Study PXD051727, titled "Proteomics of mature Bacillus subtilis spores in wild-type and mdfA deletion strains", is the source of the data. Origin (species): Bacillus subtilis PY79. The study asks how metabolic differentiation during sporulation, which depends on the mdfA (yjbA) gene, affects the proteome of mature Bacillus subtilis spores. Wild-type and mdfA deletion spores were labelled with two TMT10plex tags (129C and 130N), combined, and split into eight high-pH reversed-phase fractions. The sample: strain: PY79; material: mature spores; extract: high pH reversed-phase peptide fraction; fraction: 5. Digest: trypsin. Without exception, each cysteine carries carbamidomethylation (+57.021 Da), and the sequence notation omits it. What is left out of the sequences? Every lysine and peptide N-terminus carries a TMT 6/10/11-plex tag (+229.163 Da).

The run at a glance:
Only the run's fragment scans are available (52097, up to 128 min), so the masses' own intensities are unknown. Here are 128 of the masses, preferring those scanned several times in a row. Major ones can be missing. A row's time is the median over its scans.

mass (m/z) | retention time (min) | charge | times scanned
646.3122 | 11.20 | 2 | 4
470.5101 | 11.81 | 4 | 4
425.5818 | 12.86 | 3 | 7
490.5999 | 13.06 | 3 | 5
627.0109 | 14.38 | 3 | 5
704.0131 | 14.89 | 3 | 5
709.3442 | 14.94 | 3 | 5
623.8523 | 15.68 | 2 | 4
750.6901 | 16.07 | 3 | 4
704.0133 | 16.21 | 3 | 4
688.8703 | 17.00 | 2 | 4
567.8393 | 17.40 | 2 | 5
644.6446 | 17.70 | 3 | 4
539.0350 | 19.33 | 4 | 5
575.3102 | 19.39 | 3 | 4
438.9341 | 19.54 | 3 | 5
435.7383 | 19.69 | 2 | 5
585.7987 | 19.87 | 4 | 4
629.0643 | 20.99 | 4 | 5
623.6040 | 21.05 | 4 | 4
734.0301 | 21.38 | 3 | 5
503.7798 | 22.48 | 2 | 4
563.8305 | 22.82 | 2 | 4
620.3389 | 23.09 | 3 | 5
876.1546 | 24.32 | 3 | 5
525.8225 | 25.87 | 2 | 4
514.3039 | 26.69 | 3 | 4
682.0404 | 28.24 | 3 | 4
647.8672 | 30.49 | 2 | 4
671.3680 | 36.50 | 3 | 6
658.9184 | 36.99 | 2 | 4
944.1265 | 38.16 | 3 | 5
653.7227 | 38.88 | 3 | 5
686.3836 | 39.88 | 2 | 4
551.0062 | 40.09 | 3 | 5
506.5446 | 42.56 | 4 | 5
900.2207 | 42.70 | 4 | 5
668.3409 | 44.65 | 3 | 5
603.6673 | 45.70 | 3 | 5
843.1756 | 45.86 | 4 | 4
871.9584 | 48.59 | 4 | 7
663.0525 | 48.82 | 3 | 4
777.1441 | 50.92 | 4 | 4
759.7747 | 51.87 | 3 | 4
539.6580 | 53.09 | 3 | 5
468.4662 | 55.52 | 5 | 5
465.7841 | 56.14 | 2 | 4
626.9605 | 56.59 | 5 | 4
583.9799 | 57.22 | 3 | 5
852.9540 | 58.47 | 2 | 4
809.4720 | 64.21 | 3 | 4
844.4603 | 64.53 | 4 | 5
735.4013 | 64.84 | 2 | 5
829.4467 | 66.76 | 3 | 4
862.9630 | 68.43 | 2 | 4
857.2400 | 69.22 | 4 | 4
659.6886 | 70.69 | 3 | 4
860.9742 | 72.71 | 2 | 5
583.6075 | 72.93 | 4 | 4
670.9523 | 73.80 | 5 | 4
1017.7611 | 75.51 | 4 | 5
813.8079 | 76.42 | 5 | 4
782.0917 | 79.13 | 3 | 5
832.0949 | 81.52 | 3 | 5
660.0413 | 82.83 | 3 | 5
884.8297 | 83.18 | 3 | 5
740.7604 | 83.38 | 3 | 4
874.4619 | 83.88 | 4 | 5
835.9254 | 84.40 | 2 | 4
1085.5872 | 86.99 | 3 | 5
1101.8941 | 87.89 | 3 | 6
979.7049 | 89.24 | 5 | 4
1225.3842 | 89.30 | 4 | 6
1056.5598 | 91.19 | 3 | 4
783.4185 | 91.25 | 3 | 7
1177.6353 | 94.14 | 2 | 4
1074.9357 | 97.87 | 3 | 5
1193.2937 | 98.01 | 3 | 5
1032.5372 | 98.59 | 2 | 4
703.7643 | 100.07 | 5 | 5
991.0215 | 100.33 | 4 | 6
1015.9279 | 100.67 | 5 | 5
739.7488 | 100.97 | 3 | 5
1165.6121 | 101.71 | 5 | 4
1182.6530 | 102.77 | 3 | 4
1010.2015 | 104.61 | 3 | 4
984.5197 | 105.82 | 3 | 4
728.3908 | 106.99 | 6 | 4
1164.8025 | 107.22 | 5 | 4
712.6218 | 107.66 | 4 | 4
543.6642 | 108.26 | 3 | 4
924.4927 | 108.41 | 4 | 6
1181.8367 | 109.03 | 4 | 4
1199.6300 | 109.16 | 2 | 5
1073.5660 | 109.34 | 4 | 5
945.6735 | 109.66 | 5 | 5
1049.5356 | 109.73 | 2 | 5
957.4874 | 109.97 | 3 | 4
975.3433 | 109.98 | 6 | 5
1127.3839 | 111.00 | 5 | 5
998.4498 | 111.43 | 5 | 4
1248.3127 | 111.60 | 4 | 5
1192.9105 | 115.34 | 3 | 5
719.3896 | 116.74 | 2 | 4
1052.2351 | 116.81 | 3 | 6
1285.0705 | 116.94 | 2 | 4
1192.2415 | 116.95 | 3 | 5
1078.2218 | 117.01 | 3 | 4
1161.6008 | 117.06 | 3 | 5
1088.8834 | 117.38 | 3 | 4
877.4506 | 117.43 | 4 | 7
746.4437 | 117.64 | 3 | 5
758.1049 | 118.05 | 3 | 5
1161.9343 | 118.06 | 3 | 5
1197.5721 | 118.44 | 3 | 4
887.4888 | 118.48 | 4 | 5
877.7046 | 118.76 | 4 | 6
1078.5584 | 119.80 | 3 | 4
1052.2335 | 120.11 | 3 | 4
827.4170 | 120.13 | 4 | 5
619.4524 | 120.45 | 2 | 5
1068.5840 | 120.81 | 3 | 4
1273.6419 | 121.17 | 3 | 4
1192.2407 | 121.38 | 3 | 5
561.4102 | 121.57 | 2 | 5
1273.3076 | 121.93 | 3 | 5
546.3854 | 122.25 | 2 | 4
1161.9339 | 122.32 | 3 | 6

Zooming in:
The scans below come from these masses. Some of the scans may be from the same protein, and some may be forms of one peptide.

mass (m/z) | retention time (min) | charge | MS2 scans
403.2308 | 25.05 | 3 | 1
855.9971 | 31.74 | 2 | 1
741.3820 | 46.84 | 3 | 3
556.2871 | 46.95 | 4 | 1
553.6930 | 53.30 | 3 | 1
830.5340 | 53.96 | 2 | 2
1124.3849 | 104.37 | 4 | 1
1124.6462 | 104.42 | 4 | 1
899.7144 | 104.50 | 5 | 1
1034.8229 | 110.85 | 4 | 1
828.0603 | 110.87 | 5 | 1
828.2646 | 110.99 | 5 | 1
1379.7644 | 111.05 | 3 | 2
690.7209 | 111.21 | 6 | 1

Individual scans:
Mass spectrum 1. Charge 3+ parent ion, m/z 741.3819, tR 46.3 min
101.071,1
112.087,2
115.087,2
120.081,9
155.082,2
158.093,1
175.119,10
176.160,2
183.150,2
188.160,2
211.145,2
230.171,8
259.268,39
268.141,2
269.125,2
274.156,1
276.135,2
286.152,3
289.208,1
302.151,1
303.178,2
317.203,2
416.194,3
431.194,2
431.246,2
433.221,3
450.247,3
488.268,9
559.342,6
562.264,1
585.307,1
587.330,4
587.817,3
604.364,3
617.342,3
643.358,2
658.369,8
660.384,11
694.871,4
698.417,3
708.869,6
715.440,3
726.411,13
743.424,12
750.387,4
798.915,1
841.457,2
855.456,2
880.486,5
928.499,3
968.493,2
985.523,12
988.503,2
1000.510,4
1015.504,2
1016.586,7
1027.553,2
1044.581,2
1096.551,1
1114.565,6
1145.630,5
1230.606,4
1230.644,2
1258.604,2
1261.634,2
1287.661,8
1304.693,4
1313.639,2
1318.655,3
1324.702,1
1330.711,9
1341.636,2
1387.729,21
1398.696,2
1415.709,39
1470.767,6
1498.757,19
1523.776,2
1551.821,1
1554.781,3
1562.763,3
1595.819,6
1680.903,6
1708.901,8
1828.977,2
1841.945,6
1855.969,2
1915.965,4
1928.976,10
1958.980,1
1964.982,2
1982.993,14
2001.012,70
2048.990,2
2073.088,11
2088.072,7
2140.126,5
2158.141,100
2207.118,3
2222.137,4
Fragment matches:
mz,ion
101.07,imm. Q
112.09,imm. R-17
120.08,imm. F
158.09,y1-17
175.12,y1
230.17,whole tag
286.15,y2-17
289.21,a1
302.15,internal PGF
303.18,y2
317.20,b1
431.19,internal PGFE
431.25,b3
433.22,y3-17
450.25,y3
488.27,b4
559.34,a5
587.33,b5
643.36,y5-17
660.38,y5
726.41,b6-17
743.42,y6-64
880.49,b8-17
928.50,y8-64
985.52,y9-64
1015.50,b18-18^2
1016.59,a9
1027.55,b9-17
1044.58,b9
1114.57,y10-64
1230.64,b11
1261.63,y11-64
1287.66,b12
1318.66,y12-64
1398.70,b13-17
1415.71,y13-64
1498.76,b14-64
1562.76,b14
1595.82,b15-64
1708.90,b16-64
1841.95,y18-64
1855.97,b17-64
2222.14,precursor
Ranked matches:
1. SGGGVRPGFEGGQM(ox)PLFQR - high
Protein: Large ribosomal subunit protein uL15 (rplO, P19946)

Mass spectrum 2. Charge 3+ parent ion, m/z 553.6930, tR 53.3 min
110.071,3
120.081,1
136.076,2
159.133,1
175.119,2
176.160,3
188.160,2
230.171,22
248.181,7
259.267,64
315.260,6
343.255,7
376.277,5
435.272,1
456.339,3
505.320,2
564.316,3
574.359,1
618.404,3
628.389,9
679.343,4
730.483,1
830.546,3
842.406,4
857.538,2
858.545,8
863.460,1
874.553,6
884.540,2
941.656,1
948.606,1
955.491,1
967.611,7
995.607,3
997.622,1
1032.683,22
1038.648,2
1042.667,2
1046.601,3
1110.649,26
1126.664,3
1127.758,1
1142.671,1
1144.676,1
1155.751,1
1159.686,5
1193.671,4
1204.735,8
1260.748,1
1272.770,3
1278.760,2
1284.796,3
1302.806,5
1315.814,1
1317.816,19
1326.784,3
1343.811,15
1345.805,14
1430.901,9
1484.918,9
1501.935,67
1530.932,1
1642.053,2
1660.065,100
Fragment matches:
mz,ion
230.17,whole tag
315.26,a1
343.26,b1
376.28,y1
456.34,b2
505.32,y2
618.40,y3
1032.68,y5
Ranked matches:
1. ILGNGKLEK - fairly high
Protein: Large ribosomal subunit protein uL15 (rplO, P19946)

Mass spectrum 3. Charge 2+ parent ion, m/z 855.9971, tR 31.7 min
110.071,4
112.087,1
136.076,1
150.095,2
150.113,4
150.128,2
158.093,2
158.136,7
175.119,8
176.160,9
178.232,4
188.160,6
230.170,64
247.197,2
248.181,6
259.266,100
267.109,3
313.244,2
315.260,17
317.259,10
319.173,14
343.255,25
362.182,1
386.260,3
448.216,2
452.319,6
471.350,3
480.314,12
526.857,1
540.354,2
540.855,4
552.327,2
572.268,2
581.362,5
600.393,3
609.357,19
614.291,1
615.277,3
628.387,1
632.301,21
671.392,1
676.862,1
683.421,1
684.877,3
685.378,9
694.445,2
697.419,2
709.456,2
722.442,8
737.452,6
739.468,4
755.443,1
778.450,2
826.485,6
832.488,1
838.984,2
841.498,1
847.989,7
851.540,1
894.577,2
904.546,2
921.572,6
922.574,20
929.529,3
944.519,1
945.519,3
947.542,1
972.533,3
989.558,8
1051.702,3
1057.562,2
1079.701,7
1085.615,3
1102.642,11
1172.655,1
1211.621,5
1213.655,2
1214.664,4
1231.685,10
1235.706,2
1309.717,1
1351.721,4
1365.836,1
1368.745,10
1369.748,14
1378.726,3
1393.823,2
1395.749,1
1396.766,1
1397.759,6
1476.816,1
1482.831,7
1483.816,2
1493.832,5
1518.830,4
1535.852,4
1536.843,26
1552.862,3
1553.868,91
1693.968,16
Fragment matches:
mz,ion
110.07,imm. H
112.09,imm. R-17
158.09,y1-17
175.12,y1
230.17,whole tag
315.26,a1
319.17,y3
343.26,b1
448.22,y4
452.32,a2
480.31,b2
540.35,b5^2
581.36,a3
600.39,internal ELK
609.36,b3
614.29,y6-18
615.28,y6-17
632.30,y6
671.39,internal KPSE
684.88,y10^2
694.45,a4
722.44,b4
737.45,internal HELK
972.53,y7-17
989.56,y7
1051.70,a5
1079.70,b5
1085.62,y8-17
1102.64,y8
1214.66,y9-17
1231.69,y9
1351.72,y10-17
1368.75,y10
1369.75,y10 isotope
Ranked matches:
1. LHELKPSEGSR - high
Protein: Large ribosomal subunit protein uL15 (rplO, P19946)

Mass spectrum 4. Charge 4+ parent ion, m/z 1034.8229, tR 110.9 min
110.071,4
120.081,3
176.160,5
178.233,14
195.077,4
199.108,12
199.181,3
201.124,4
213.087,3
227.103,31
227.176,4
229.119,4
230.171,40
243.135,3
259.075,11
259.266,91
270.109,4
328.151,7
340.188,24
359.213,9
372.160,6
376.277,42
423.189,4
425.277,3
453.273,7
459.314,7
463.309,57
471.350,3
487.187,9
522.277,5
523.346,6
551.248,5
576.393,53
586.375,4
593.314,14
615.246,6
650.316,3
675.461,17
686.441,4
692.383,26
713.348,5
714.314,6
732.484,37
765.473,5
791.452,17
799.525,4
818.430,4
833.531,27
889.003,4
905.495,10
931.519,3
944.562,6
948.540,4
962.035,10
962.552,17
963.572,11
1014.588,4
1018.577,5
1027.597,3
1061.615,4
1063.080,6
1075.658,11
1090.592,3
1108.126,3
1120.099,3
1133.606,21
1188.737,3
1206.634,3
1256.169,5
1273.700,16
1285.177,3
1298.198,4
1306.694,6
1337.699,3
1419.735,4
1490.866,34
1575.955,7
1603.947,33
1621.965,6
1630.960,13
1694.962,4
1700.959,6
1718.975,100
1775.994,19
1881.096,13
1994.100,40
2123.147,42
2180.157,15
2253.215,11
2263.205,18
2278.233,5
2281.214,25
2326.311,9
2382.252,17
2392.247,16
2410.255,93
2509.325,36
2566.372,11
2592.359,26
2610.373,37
Fragment matches:
mz,ion
120.08,imm. F
230.17,whole tag
328.15,internal TPE
340.19,internal PEL
359.21,b1
376.28,y1
453.27,internal PELL
463.31,y2
522.28,b2
576.39,y3
586.38,internal LDK
593.31,b3
675.46,y4
692.38,b4
732.48,y5
791.45,b5
833.53,y6
905.50,b6
944.56,y7-18
1018.58,b7
1075.66,y8
1108.13,y19^2
1133.61,b8
1188.74,y9
1490.87,b9
1575.96,a10
1603.95,b10
1700.96,b11-17
2263.21,b17-17
2392.25,b18-17
2592.36,b20-17
Ranked matches:
1. EYAVVNLDKLNGFAEGTEVTPELLLETGVISK - fairly high
Protein: Large ribosomal subunit protein uL15 (rplO, P19946)

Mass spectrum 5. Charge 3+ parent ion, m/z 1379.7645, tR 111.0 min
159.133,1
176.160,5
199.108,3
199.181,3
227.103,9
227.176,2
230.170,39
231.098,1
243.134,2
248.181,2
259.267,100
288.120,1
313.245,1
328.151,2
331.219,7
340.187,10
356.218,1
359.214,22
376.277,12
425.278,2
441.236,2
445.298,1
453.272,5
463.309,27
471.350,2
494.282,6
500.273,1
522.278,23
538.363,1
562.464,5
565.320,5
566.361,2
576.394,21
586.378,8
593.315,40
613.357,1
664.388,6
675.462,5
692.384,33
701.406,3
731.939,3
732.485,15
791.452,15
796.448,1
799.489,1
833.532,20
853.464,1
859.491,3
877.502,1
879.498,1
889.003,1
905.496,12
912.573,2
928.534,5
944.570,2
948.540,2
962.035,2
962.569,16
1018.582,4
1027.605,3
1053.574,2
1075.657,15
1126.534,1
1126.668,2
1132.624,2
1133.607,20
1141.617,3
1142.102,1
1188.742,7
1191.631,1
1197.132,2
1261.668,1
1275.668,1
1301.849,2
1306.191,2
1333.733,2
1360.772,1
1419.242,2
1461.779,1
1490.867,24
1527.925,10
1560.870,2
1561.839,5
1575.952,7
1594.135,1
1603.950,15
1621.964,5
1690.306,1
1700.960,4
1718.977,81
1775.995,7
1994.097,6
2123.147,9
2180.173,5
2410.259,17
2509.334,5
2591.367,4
Against scan 4, the neutral mass is about 1.01 Da heavier. Recurring here: scan 4's y1, y2, y3, y4, y5, y6, y8 and y9.
Fragment matches:
mz,ion
199.11,internal TP
199.18,internal LL-28
227.10,internal PE
227.18,internal LL
230.17,whole tag
231.10,internal TE
243.13,internal EL
288.12,internal EGT
328.15,internal TPE
331.22,a1
340.19,internal PEL
356.22,internal ELL
359.21,b1
376.28,y1
441.24,internal TPEL
445.30,y2-18
453.27,internal PELL
463.31,y2
471.35,internal KL
494.28,a2
522.28,b2
565.32,a3
576.39,y3
586.38,internal LDK
593.32,b3
664.39,a4
675.46,y4
692.38,b4
701.41,internal DKLN(deam)
732.49,y5
791.45,b5
833.53,y6
877.50,a6
879.50,b12-18^2
905.50,b6
944.57,y7-18
962.04,b13^2
962.57,y7
1018.58,b7
1053.57,b15-17^2
1075.66,y8
1133.61,b8
1188.74,y9
1490.87,b9
1527.93,y12
1575.95,a10
1603.95,b10
1700.96,b11-18
1718.98,b11
1776.00,b12
1994.10,b14
2123.15,b15
2180.17,b16
2410.26,b18
2509.33,b19
Ranked matches:
1. EYAVVNLDKLN(deam)GFAEGTEVTPELLLETGVISK - high
Protein: Large ribosomal subunit protein uL15 (rplO, P19946)

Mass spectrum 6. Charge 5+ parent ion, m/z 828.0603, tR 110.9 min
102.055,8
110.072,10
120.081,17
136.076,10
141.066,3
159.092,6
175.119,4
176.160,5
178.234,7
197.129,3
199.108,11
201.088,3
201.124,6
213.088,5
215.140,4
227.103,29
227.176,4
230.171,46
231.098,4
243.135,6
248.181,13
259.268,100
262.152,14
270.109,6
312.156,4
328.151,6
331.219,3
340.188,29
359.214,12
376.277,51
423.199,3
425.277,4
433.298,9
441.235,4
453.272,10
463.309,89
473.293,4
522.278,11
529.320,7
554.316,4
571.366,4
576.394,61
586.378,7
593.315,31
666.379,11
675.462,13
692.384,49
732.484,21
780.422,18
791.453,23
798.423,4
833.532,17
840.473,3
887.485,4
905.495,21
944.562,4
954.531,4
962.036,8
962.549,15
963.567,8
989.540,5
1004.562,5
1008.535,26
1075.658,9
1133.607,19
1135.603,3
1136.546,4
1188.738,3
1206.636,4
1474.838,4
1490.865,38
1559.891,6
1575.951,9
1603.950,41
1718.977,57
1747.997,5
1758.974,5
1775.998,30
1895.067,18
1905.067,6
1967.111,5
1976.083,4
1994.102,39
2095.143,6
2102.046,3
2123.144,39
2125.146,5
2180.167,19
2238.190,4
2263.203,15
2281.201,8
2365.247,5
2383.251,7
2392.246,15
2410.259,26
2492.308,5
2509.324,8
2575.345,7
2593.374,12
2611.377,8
Same neutral mass as scan 4, at another charge and at about the same time. Recurring here: scan 4's y1, y2, y3, y4, y5, y6, y8 and y9.
Fragment matches:
mz,ion
102.06,imm. E
120.08,imm. F
136.08,imm. Y
199.11,internal TP
201.09,internal AE
201.12,internal VT
213.09,internal TE-18
215.14,internal EL-28
227.10,internal PE
227.18,internal LL
230.17,whole tag
231.10,internal TE
243.14,internal EL
328.15,internal TPE
331.22,a1
340.19,internal PEL
359.21,b1
376.28,y1
441.24,internal TPEL
453.27,internal PELL
463.31,y2
473.29,internal DK
522.28,b2
576.39,y3
586.38,internal LDK
593.32,b3
675.46,y4
692.38,b4
732.48,y5
791.45,b5
833.53,y6
887.49,b6-18
905.50,b6
944.56,y7-18
1075.66,y8
1133.61,b8
1188.74,y9
1490.87,b9
1575.95,a10
1603.95,b10
1905.07,b13-17
1976.08,b14-17
2263.20,b17-17
2392.25,b18-17
Ranked matches:
1. EYAVVNLDKLNGFAEGTEVTPELLLETGVISK - fairly high
Protein: Large ribosomal subunit protein uL15 (rplO, P19946)

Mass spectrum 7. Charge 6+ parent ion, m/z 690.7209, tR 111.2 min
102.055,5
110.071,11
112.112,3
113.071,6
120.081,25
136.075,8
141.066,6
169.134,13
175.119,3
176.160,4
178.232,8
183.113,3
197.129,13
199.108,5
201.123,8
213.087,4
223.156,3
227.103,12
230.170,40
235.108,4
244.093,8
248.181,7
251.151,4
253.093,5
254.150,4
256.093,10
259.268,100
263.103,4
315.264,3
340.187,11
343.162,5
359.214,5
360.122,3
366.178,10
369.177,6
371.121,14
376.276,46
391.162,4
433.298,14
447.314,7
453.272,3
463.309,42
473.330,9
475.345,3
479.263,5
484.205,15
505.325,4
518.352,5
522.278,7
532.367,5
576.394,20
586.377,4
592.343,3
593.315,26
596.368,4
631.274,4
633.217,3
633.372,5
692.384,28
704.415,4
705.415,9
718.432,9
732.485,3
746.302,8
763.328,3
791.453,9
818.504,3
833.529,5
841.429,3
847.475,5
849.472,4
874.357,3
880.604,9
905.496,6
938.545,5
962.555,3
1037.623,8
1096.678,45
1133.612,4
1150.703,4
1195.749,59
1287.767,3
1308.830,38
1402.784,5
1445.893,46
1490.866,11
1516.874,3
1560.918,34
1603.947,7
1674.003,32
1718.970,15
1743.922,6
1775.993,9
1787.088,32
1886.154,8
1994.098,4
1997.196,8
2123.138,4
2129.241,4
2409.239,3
Fragment matches:
mz,ion
102.06,imm. E
120.08,imm. F
136.08,imm. Y
223.16,y2-18^2
230.17,whole tag
340.19,internal PEL
343.16,internal NLD
359.21,b1
376.28,y1
391.16,internal N(deam)GFA
453.27,internal PELL
463.31,y2
522.28,b2
576.39,y3
586.38,internal LDK
593.32,b3
692.38,b4
732.49,y5
791.45,b5
833.53,y6
905.50,b6
1133.61,b8
1490.87,b9
1603.95,b10
1718.97,b11
1775.99,b12
1994.10,b14
2123.14,b15
Ranked matches:
1. EYAVVNLDKLN(deam)GFAEGTEVTPELLLETGVISK at M+2 - fairly high
Protein: Large ribosomal subunit protein uL15 (rplO, P19946)

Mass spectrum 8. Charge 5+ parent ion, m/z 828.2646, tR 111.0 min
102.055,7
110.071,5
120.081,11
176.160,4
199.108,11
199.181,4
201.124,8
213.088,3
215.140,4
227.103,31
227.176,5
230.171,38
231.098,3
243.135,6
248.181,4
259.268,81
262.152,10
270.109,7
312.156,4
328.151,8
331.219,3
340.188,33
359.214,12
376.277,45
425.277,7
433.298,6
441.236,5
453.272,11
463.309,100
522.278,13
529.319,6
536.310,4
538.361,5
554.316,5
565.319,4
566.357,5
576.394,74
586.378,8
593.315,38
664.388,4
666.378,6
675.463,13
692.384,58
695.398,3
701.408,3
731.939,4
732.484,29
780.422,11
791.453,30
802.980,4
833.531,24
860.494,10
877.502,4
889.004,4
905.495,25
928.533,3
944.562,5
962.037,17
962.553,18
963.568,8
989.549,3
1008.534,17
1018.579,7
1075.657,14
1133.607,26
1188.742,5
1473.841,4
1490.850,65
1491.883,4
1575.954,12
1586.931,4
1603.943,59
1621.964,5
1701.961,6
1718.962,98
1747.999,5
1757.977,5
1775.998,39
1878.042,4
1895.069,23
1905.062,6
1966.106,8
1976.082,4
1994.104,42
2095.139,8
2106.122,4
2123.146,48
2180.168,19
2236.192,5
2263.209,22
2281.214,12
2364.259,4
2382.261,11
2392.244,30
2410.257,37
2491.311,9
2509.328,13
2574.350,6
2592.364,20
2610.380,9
The same neutral mass as scan 5, in a different charge state and at about the same time. Recurring here: scan 5's y1, y2, y3, y4, y5, y6, y8 and y9.
Fragment matches:
mz,ion
102.06,imm. E
120.08,imm. F
199.11,internal TP
199.18,internal LL-28
201.12,internal VT
213.09,internal TE-18
215.14,internal EL-28
227.10,internal PE
227.18,internal LL
230.17,whole tag
231.10,internal TE
243.14,internal EL
328.15,internal TPE
331.22,a1
340.19,internal PEL
359.21,b1
376.28,y1
441.24,internal TPEL
453.27,internal PELL
463.31,y2
522.28,b2
565.32,a3
566.36,internal PELLL
576.39,y3
586.38,internal LDK
593.32,b3
664.39,a4
675.46,y4
692.38,b4
695.40,internal PELLLE
701.41,internal DKLN(deam)
732.48,y5
791.45,b5
833.53,y6
877.50,a6
905.50,b6
944.56,y7-18
962.04,b13^2
1018.58,b7
1075.66,y8
1133.61,b8
1188.74,y9
1473.84,b9-17
1575.95,a10
1586.93,b10-17
1603.94,b10
1701.96,b11-17
1718.96,b11
1748.00,a12
1757.98,b12-18
1776.00,b12
1905.06,b13-18
1966.11,a14
1976.08,b14-18
1994.10,b14
2095.14,a15
2106.12,b15-17
2123.15,b15
2180.17,b16
2263.21,b17-18
2281.21,b17
2382.26,a18
2392.24,b18-18
2410.26,b18
2491.31,b19-18
2509.33,b19
2592.36,b20-18
2610.38,b20
Ranked matches:
1. EYAVVNLDKLN(deam)GFAEGTEVTPELLLETGVISK - fairly high
Protein: Large ribosomal subunit protein uL15 (rplO, P19946)

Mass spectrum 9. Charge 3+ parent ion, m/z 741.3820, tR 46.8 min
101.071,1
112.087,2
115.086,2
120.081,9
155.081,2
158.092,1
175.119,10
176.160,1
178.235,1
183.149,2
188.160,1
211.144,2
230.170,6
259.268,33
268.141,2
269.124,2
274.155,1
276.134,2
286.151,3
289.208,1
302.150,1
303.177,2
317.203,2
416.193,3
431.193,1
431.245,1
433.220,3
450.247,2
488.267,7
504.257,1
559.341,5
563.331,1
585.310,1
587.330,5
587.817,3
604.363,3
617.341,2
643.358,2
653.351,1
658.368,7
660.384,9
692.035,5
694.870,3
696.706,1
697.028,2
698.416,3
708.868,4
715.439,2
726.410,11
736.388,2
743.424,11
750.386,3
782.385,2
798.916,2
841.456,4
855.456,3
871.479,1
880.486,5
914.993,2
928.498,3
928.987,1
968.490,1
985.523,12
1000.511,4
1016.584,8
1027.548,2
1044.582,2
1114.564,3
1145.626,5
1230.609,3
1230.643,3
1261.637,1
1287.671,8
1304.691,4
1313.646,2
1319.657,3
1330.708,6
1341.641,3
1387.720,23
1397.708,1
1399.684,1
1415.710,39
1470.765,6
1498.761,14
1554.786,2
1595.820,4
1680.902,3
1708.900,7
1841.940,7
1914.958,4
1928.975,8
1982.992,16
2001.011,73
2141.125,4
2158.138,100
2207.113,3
Same precursor as scan 1. The peaks in common include that scan's b5, b9, b11, b12, y1, y2, y3 and y5.
Fragment matches:
mz,ion
101.07,imm. Q
112.09,imm. R-17
120.08,imm. F
158.09,y1-17
175.12,y1
230.17,whole tag
286.15,y2-17
289.21,a1
302.15,internal PGF
303.18,y2
317.20,b1
431.19,internal PGFE
431.25,b3
433.22,y3-17
450.25,y3
488.27,b4
559.34,a5
563.33,y4
587.33,b5
643.36,y5-17
660.38,y5
726.41,b6-17
743.42,y6-64
871.48,y7-64
880.49,b8-17
928.50,y8-64
985.52,y9-64
1016.58,a9
1027.55,b9-17
1044.58,b9
1114.56,y10-64
1230.64,b11
1261.64,y11-64
1287.67,b12
1397.71,b13-18
1415.71,y13-64
1498.76,b14-64
1595.82,b15-64
1708.90,b16-64
1841.94,y18-64
Ranked matches:
1. SGGGVRPGFEGGQM(ox)PLFQR - high
Protein: Large ribosomal subunit protein uL15 (rplO, P19946)

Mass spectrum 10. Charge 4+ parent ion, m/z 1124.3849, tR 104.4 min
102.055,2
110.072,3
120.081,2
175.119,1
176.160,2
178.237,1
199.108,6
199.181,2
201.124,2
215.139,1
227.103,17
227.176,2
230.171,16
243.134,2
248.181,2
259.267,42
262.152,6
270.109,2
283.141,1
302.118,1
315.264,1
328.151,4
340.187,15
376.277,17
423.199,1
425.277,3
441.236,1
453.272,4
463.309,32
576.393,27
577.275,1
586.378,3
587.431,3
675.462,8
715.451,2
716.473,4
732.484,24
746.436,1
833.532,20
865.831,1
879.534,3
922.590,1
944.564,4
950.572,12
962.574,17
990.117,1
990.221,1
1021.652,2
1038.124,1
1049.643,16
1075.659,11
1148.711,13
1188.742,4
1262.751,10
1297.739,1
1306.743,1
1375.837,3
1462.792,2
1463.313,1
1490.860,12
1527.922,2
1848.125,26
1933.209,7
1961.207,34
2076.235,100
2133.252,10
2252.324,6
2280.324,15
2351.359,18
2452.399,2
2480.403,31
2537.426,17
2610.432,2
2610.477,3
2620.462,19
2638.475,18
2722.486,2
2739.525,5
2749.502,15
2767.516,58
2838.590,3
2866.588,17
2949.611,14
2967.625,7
Against scan 8, the neutral mass is about 357.22 Da heavier. Recurring here: that scan's y1, y2, y3, y4, y5, y6, y8 and y9. Moved by the same mass: scan 8's b8 to 1490.86 (b9 here), b10 to 1961.21 (b11 here), b12 to 2133.25 (b13 here), b14 to 2351.36 (b15 here), b15 to 2480.40 (b16 here).
Fragment matches:
mz,ion
102.06,imm. E
120.08,imm. F
199.11,internal TP
199.18,internal LL-28
201.12,internal VT
215.14,internal EL-28
227.10,internal PE
227.18,internal LL
230.17,whole tag
243.13,internal EL
328.15,internal TPE
340.19,internal PEL
376.28,y1
441.24,internal TPEL
453.27,internal PELL
463.31,y2
576.39,y3
586.38,internal LDK
587.43,b1
675.46,y4
715.45,y5-17
716.47,b2
732.48,y5
833.53,y6
879.53,b3
944.56,y7-18
950.57,b4
962.57,y7
1021.65,a5
1049.64,b5
1075.66,y8
1148.71,b6
1188.74,y9
1262.75,b7
1375.84,b8
1490.86,b9
1527.92,y12
1848.13,b10
1933.21,a11
1961.21,b11
2076.24,b12
2133.25,b13
2252.32,a14
2280.32,b14
2351.36,b15
2452.40,a16
2480.40,b16
2537.43,b17
2610.48,a18
2620.46,b18-18
2638.48,b18
2739.53,a19
2749.50,b19-18
2767.52,b19
2838.59,a20
2866.59,b20
2949.61,b21-18
2967.63,b21
Ranked matches:
1. KEYAVVNLDKLN(deam)GFAEGTEVTPELLLETGVISK - fairly high
Protein: Large ribosomal subunit protein uL15 (rplO, P19946)

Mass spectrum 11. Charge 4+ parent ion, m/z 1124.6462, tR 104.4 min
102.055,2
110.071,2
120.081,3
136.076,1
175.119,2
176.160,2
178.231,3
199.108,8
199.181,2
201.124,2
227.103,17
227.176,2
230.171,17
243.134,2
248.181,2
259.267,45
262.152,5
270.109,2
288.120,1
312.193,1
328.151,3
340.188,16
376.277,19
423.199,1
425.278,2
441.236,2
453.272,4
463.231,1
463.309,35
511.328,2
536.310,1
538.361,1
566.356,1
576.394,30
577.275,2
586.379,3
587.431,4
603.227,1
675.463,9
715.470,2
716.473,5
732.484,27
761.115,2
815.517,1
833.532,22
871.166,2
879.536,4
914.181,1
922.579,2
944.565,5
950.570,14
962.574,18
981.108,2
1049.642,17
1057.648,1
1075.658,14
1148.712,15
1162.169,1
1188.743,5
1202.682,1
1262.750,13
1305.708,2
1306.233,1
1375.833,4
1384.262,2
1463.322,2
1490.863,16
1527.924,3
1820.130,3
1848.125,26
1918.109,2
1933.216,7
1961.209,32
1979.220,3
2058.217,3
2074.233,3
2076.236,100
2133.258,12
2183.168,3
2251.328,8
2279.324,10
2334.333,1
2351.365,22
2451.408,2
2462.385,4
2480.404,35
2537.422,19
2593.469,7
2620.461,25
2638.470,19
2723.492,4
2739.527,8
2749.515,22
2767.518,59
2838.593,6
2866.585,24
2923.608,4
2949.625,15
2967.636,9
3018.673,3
Fragment matches:
mz,ion
102.06,imm. E
120.08,imm. F
136.08,imm. Y
199.11,internal TP
199.18,internal LL-28
201.12,internal VT
227.10,internal PE
227.18,internal LL
230.17,whole tag
243.13,internal EL
270.11,internal EGT-18
288.12,internal EGT
328.15,internal TPE
340.19,internal PEL
376.28,y1
441.24,internal TPEL
453.27,internal PELL
463.31,y2
566.36,internal PELLL
576.39,y3
586.38,internal LDK
587.43,b1
675.46,y4
716.47,b2
732.48,y5
815.52,y6-18
833.53,y6
879.54,b3
922.58,a4
944.57,y7-18
950.57,b4
962.57,y7
981.11,b11^2
1049.64,b5
1057.65,y8-18
1075.66,y8
1148.71,b6
1188.74,y9
1262.75,b7
1375.83,b8
1384.26,b19^2
1490.86,b9
1527.92,y12
1820.13,a10
1848.13,b10
1933.22,a11
1961.21,b11
2058.22,b12-18
2076.24,b12
2133.26,b13
2334.33,b15-17
2351.37,b15
2462.39,b16-18
2480.40,b16
2537.42,b17
2620.46,b18-18
2638.47,b18
2739.53,a19
2749.52,b19-18
2767.52,b19
2838.59,a20
2866.59,b20
2949.63,b21-18
2967.64,b21
Ranked matches:
1. KEYAVVNLDKLN(deam)GFAEGTEVTPELLLETGVISK at M+1 - fairly high
Protein: Large ribosomal subunit protein uL15 (rplO, P19946)

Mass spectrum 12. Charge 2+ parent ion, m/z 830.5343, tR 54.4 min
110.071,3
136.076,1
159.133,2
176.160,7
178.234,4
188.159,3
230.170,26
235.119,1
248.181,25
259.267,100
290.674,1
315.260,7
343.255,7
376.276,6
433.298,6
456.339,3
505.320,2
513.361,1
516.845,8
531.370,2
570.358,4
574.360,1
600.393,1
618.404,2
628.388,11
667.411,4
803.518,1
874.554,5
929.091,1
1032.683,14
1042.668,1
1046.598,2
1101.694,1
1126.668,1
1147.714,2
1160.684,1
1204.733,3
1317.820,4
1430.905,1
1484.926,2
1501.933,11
Compared with scan 2, this peptide measures about 1.00 Da heavier. Recurring here: that scan's b1, b2, y1, y2, y3 and y5.
Fragment matches:
mz,ion
230.17,whole tag
315.26,a1
343.26,b1
376.28,y1
456.34,b2
505.32,y2
513.36,b3
516.85,y5^2
574.36,y6^2
600.39,y3-18
618.40,y3
628.39,b4
1032.68,y5
1042.67,b6
1147.71,y6
1204.73,y7
1317.82,y8
Ranked matches:
1. ILGN(deam)GKLEK - high
Protein: Large ribosomal subunit protein uL15 (rplO, P19946)

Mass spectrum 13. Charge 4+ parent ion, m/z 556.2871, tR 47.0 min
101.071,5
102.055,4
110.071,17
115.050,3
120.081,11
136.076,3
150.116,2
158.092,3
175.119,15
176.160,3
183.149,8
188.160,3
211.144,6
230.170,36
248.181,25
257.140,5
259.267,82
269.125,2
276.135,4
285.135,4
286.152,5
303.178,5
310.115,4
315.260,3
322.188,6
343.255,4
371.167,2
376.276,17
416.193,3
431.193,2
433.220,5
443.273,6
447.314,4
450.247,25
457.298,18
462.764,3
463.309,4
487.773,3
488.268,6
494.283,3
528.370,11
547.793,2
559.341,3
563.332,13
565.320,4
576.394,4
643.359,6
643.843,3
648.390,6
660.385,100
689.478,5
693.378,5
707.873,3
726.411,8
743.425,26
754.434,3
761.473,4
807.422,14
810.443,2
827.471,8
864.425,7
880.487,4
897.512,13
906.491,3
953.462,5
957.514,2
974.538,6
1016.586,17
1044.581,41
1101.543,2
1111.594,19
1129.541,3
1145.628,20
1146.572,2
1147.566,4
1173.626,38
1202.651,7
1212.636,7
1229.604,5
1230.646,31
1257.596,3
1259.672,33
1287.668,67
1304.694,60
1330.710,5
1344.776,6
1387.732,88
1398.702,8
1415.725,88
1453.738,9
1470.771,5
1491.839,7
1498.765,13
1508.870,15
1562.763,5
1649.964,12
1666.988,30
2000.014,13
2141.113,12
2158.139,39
The same neutral mass as scan 1, at another charge. Recurring here: scan 1's b9, b11, b12, b14, y1, y2, y3 and y5.
Fragment matches:
mz,ion
101.07,imm. Q
102.06,imm. E
115.05,internal GG
120.08,imm. F
158.09,y1-17
175.12,y1
183.15,internal PL-28
211.14,internal PL
230.17,whole tag
276.14,internal FQ
286.15,y2-17
303.18,y2
431.19,internal PGFE
433.22,y3-17
450.25,y3
488.27,b4
563.33,y4
643.36,y5-17
660.39,y5
726.41,b6-17
743.43,y6-64
807.42,y6
880.49,b8-17
897.51,b8
1016.59,a9
1044.58,b9
1145.63,a10
1173.63,b10
1202.65,a11
1212.64,b11-18
1230.65,b11
1259.67,a12
1287.67,b12
1387.73,a13
1398.70,b13-17
1415.73,b13
1498.77,b14-64
1562.76,b14
Ranked matches:
1. SGGGVRPGFEGGQM(ox)PLFQR - high
Protein: Large ribosomal subunit protein uL15 (rplO, P19946)

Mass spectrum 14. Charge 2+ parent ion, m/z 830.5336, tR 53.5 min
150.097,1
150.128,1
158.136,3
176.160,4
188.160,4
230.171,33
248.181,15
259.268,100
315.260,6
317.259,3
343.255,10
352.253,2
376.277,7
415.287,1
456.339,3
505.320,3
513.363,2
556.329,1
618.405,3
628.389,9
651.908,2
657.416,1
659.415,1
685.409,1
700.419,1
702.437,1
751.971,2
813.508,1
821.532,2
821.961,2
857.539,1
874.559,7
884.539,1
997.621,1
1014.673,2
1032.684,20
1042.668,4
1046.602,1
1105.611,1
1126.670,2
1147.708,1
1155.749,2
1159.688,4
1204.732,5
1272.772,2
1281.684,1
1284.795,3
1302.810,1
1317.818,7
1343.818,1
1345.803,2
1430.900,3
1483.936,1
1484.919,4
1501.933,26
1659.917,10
Same precursor as scan 12. Recurring here: scan 12's b6, y1, y2, y3, y5, y6, y7 and y8.
Fragment matches:
mz,ion
230.17,whole tag
315.26,a1
343.26,b1
376.28,y1
456.34,b2
505.32,y2
513.36,b3
618.41,y3
628.39,b4
657.42,a5
659.42,y8^2
685.41,b5
821.53,precursor-18^2
1014.67,y5-18
1032.68,y5
1042.67,b6
1147.71,y6
1155.75,b7
1204.73,y7
1284.80,b8
1317.82,y8
Ranked matches:
1. ILGN(deam)GKLEK - high
Protein: Large ribosomal subunit protein uL15 (rplO, P19946)

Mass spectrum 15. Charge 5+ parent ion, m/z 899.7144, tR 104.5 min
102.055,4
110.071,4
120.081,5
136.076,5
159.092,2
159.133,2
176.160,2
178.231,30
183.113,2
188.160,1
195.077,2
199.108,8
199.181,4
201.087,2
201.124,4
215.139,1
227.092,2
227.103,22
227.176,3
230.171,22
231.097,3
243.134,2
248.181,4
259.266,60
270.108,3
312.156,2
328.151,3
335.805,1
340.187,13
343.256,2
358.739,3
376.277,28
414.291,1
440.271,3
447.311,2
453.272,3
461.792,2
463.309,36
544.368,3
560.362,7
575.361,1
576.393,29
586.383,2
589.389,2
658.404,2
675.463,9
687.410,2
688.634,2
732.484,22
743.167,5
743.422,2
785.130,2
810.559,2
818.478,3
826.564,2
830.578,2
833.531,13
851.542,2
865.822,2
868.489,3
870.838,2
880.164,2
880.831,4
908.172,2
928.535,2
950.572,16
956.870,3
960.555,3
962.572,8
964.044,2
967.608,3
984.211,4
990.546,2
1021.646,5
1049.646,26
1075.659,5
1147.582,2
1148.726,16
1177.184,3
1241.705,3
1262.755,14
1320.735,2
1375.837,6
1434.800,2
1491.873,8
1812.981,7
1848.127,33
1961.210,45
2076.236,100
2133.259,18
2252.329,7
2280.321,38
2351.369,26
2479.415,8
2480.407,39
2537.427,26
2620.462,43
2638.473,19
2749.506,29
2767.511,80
The same neutral mass as scan 10, in a different charge state and at about the same time. Recurring here: scan 10's y1, y2, y3, y4, y5, y6, y7 and y8.
Fragment matches:
mz,ion
102.06,imm. E
120.08,imm. F
136.08,imm. Y
183.11,internal VT-18
199.11,internal TP
199.18,internal LL-28
201.09,internal AE
201.12,internal VT
215.14,internal EL-28
227.10,internal PE
227.18,internal LL
230.17,whole tag
231.10,internal TE
243.13,internal EL
328.15,internal TPE
340.19,internal PEL
358.74,b2^2
376.28,y1
440.27,b3^2
453.27,internal PELL
463.31,y2
576.39,y3
675.46,y4
732.48,y5
833.53,y6
851.54,a3
880.16,b18^3
950.57,b4
962.57,y7
1021.65,a5
1049.65,b5
1075.66,y8
1262.76,b7
1375.84,b8
1848.13,b10
1961.21,b11
2076.24,b12
2133.26,b13
2252.33,a14
2280.32,b14
2351.37,b15
2480.41,b16
2537.43,b17
2620.46,b18-18
2638.47,b18
2749.51,b19-18
2767.51,b19
Ranked matches:
1. KEYAVVNLDKLN(deam)GFAEGTEVTPELLLETGVISK - fairly high
Protein: Large ribosomal subunit protein uL15 (rplO, P19946)

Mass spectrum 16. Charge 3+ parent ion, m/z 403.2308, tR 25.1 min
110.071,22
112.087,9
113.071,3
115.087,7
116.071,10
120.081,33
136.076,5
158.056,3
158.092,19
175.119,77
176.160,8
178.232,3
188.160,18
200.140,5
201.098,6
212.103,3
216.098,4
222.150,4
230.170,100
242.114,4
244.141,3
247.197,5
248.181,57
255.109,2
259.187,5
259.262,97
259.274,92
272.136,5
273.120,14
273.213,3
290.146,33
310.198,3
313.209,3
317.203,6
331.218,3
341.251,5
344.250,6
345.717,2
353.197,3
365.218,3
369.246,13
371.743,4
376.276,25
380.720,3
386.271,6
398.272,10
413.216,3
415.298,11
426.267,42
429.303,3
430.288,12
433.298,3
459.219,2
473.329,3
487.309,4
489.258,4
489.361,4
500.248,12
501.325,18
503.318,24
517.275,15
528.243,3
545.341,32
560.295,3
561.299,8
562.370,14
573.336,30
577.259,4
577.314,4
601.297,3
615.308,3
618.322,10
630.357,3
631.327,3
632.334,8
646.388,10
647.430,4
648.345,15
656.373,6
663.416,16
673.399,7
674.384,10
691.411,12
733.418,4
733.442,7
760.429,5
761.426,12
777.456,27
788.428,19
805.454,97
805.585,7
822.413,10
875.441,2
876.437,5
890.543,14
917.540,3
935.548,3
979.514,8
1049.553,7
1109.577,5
Fragment matches:
mz,ion
112.09,imm. R-17
120.08,imm. F
158.09,y1-17
175.12,y1
222.15,b2^2
230.17,whole tag
272.14,y2-18
273.12,y2-17
290.15,y2
386.27,b1
415.30,a2
426.27,b2-17
500.25,y4-17
517.28,y4
562.37,a3
573.34,b3-17
601.30,y5-17
618.32,y5
663.42,a4
673.40,b4-18
674.38,b4-17
691.41,b4
777.46,a5
788.43,b5-17
805.45,b5
822.41,y7
Ranked matches:
1. RGFTNIN(deam)R - high
Protein: Large ribosomal subunit protein uL15 (rplO, P19946)

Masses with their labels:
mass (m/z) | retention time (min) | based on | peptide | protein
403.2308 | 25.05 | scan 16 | RGFTNIN(deam)R | rplO
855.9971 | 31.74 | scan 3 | LHELKPSEGSR | rplO
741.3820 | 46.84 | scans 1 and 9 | SGGGVRPGFEGGQM(ox)PLFQR | rplO
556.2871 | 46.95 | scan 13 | SGGGVRPGFEGGQM(ox)PLFQR | rplO
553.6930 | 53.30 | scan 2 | ILGNGKLEK | rplO
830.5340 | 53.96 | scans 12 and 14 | ILGN(deam)GKLEK | rplO
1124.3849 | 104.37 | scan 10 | KEYAVVNLDKLN(deam)GFAEGTEVTPELLLETGVISK | rplO
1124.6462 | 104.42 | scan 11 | KEYAVVNLDKLN(deam)GFAEGTEVTPELLLETGVISK at M+1 | rplO
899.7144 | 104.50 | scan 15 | KEYAVVNLDKLN(deam)GFAEGTEVTPELLLETGVISK | rplO
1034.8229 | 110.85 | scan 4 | EYAVVNLDKLNGFAEGTEVTPELLLETGVISK | rplO
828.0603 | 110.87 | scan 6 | EYAVVNLDKLNGFAEGTEVTPELLLETGVISK | rplO
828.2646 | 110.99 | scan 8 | EYAVVNLDKLN(deam)GFAEGTEVTPELLLETGVISK | rplO
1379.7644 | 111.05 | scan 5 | EYAVVNLDKLN(deam)GFAEGTEVTPELLLETGVISK | rplO
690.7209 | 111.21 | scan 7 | EYAVVNLDKLN(deam)GFAEGTEVTPELLLETGVISK at M+2 | rplO

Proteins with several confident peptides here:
- Scans 1, 2, 3, 4, 5, 6, 7, 8, 9, 10, 11, 12, 13, 14, 15 and 16: 6 peptides of Large ribosomal subunit protein uL15 (rplO, P19946). These scans cover residues 3-13, 42-60, 64-104 and 111-119 of its 146 residues.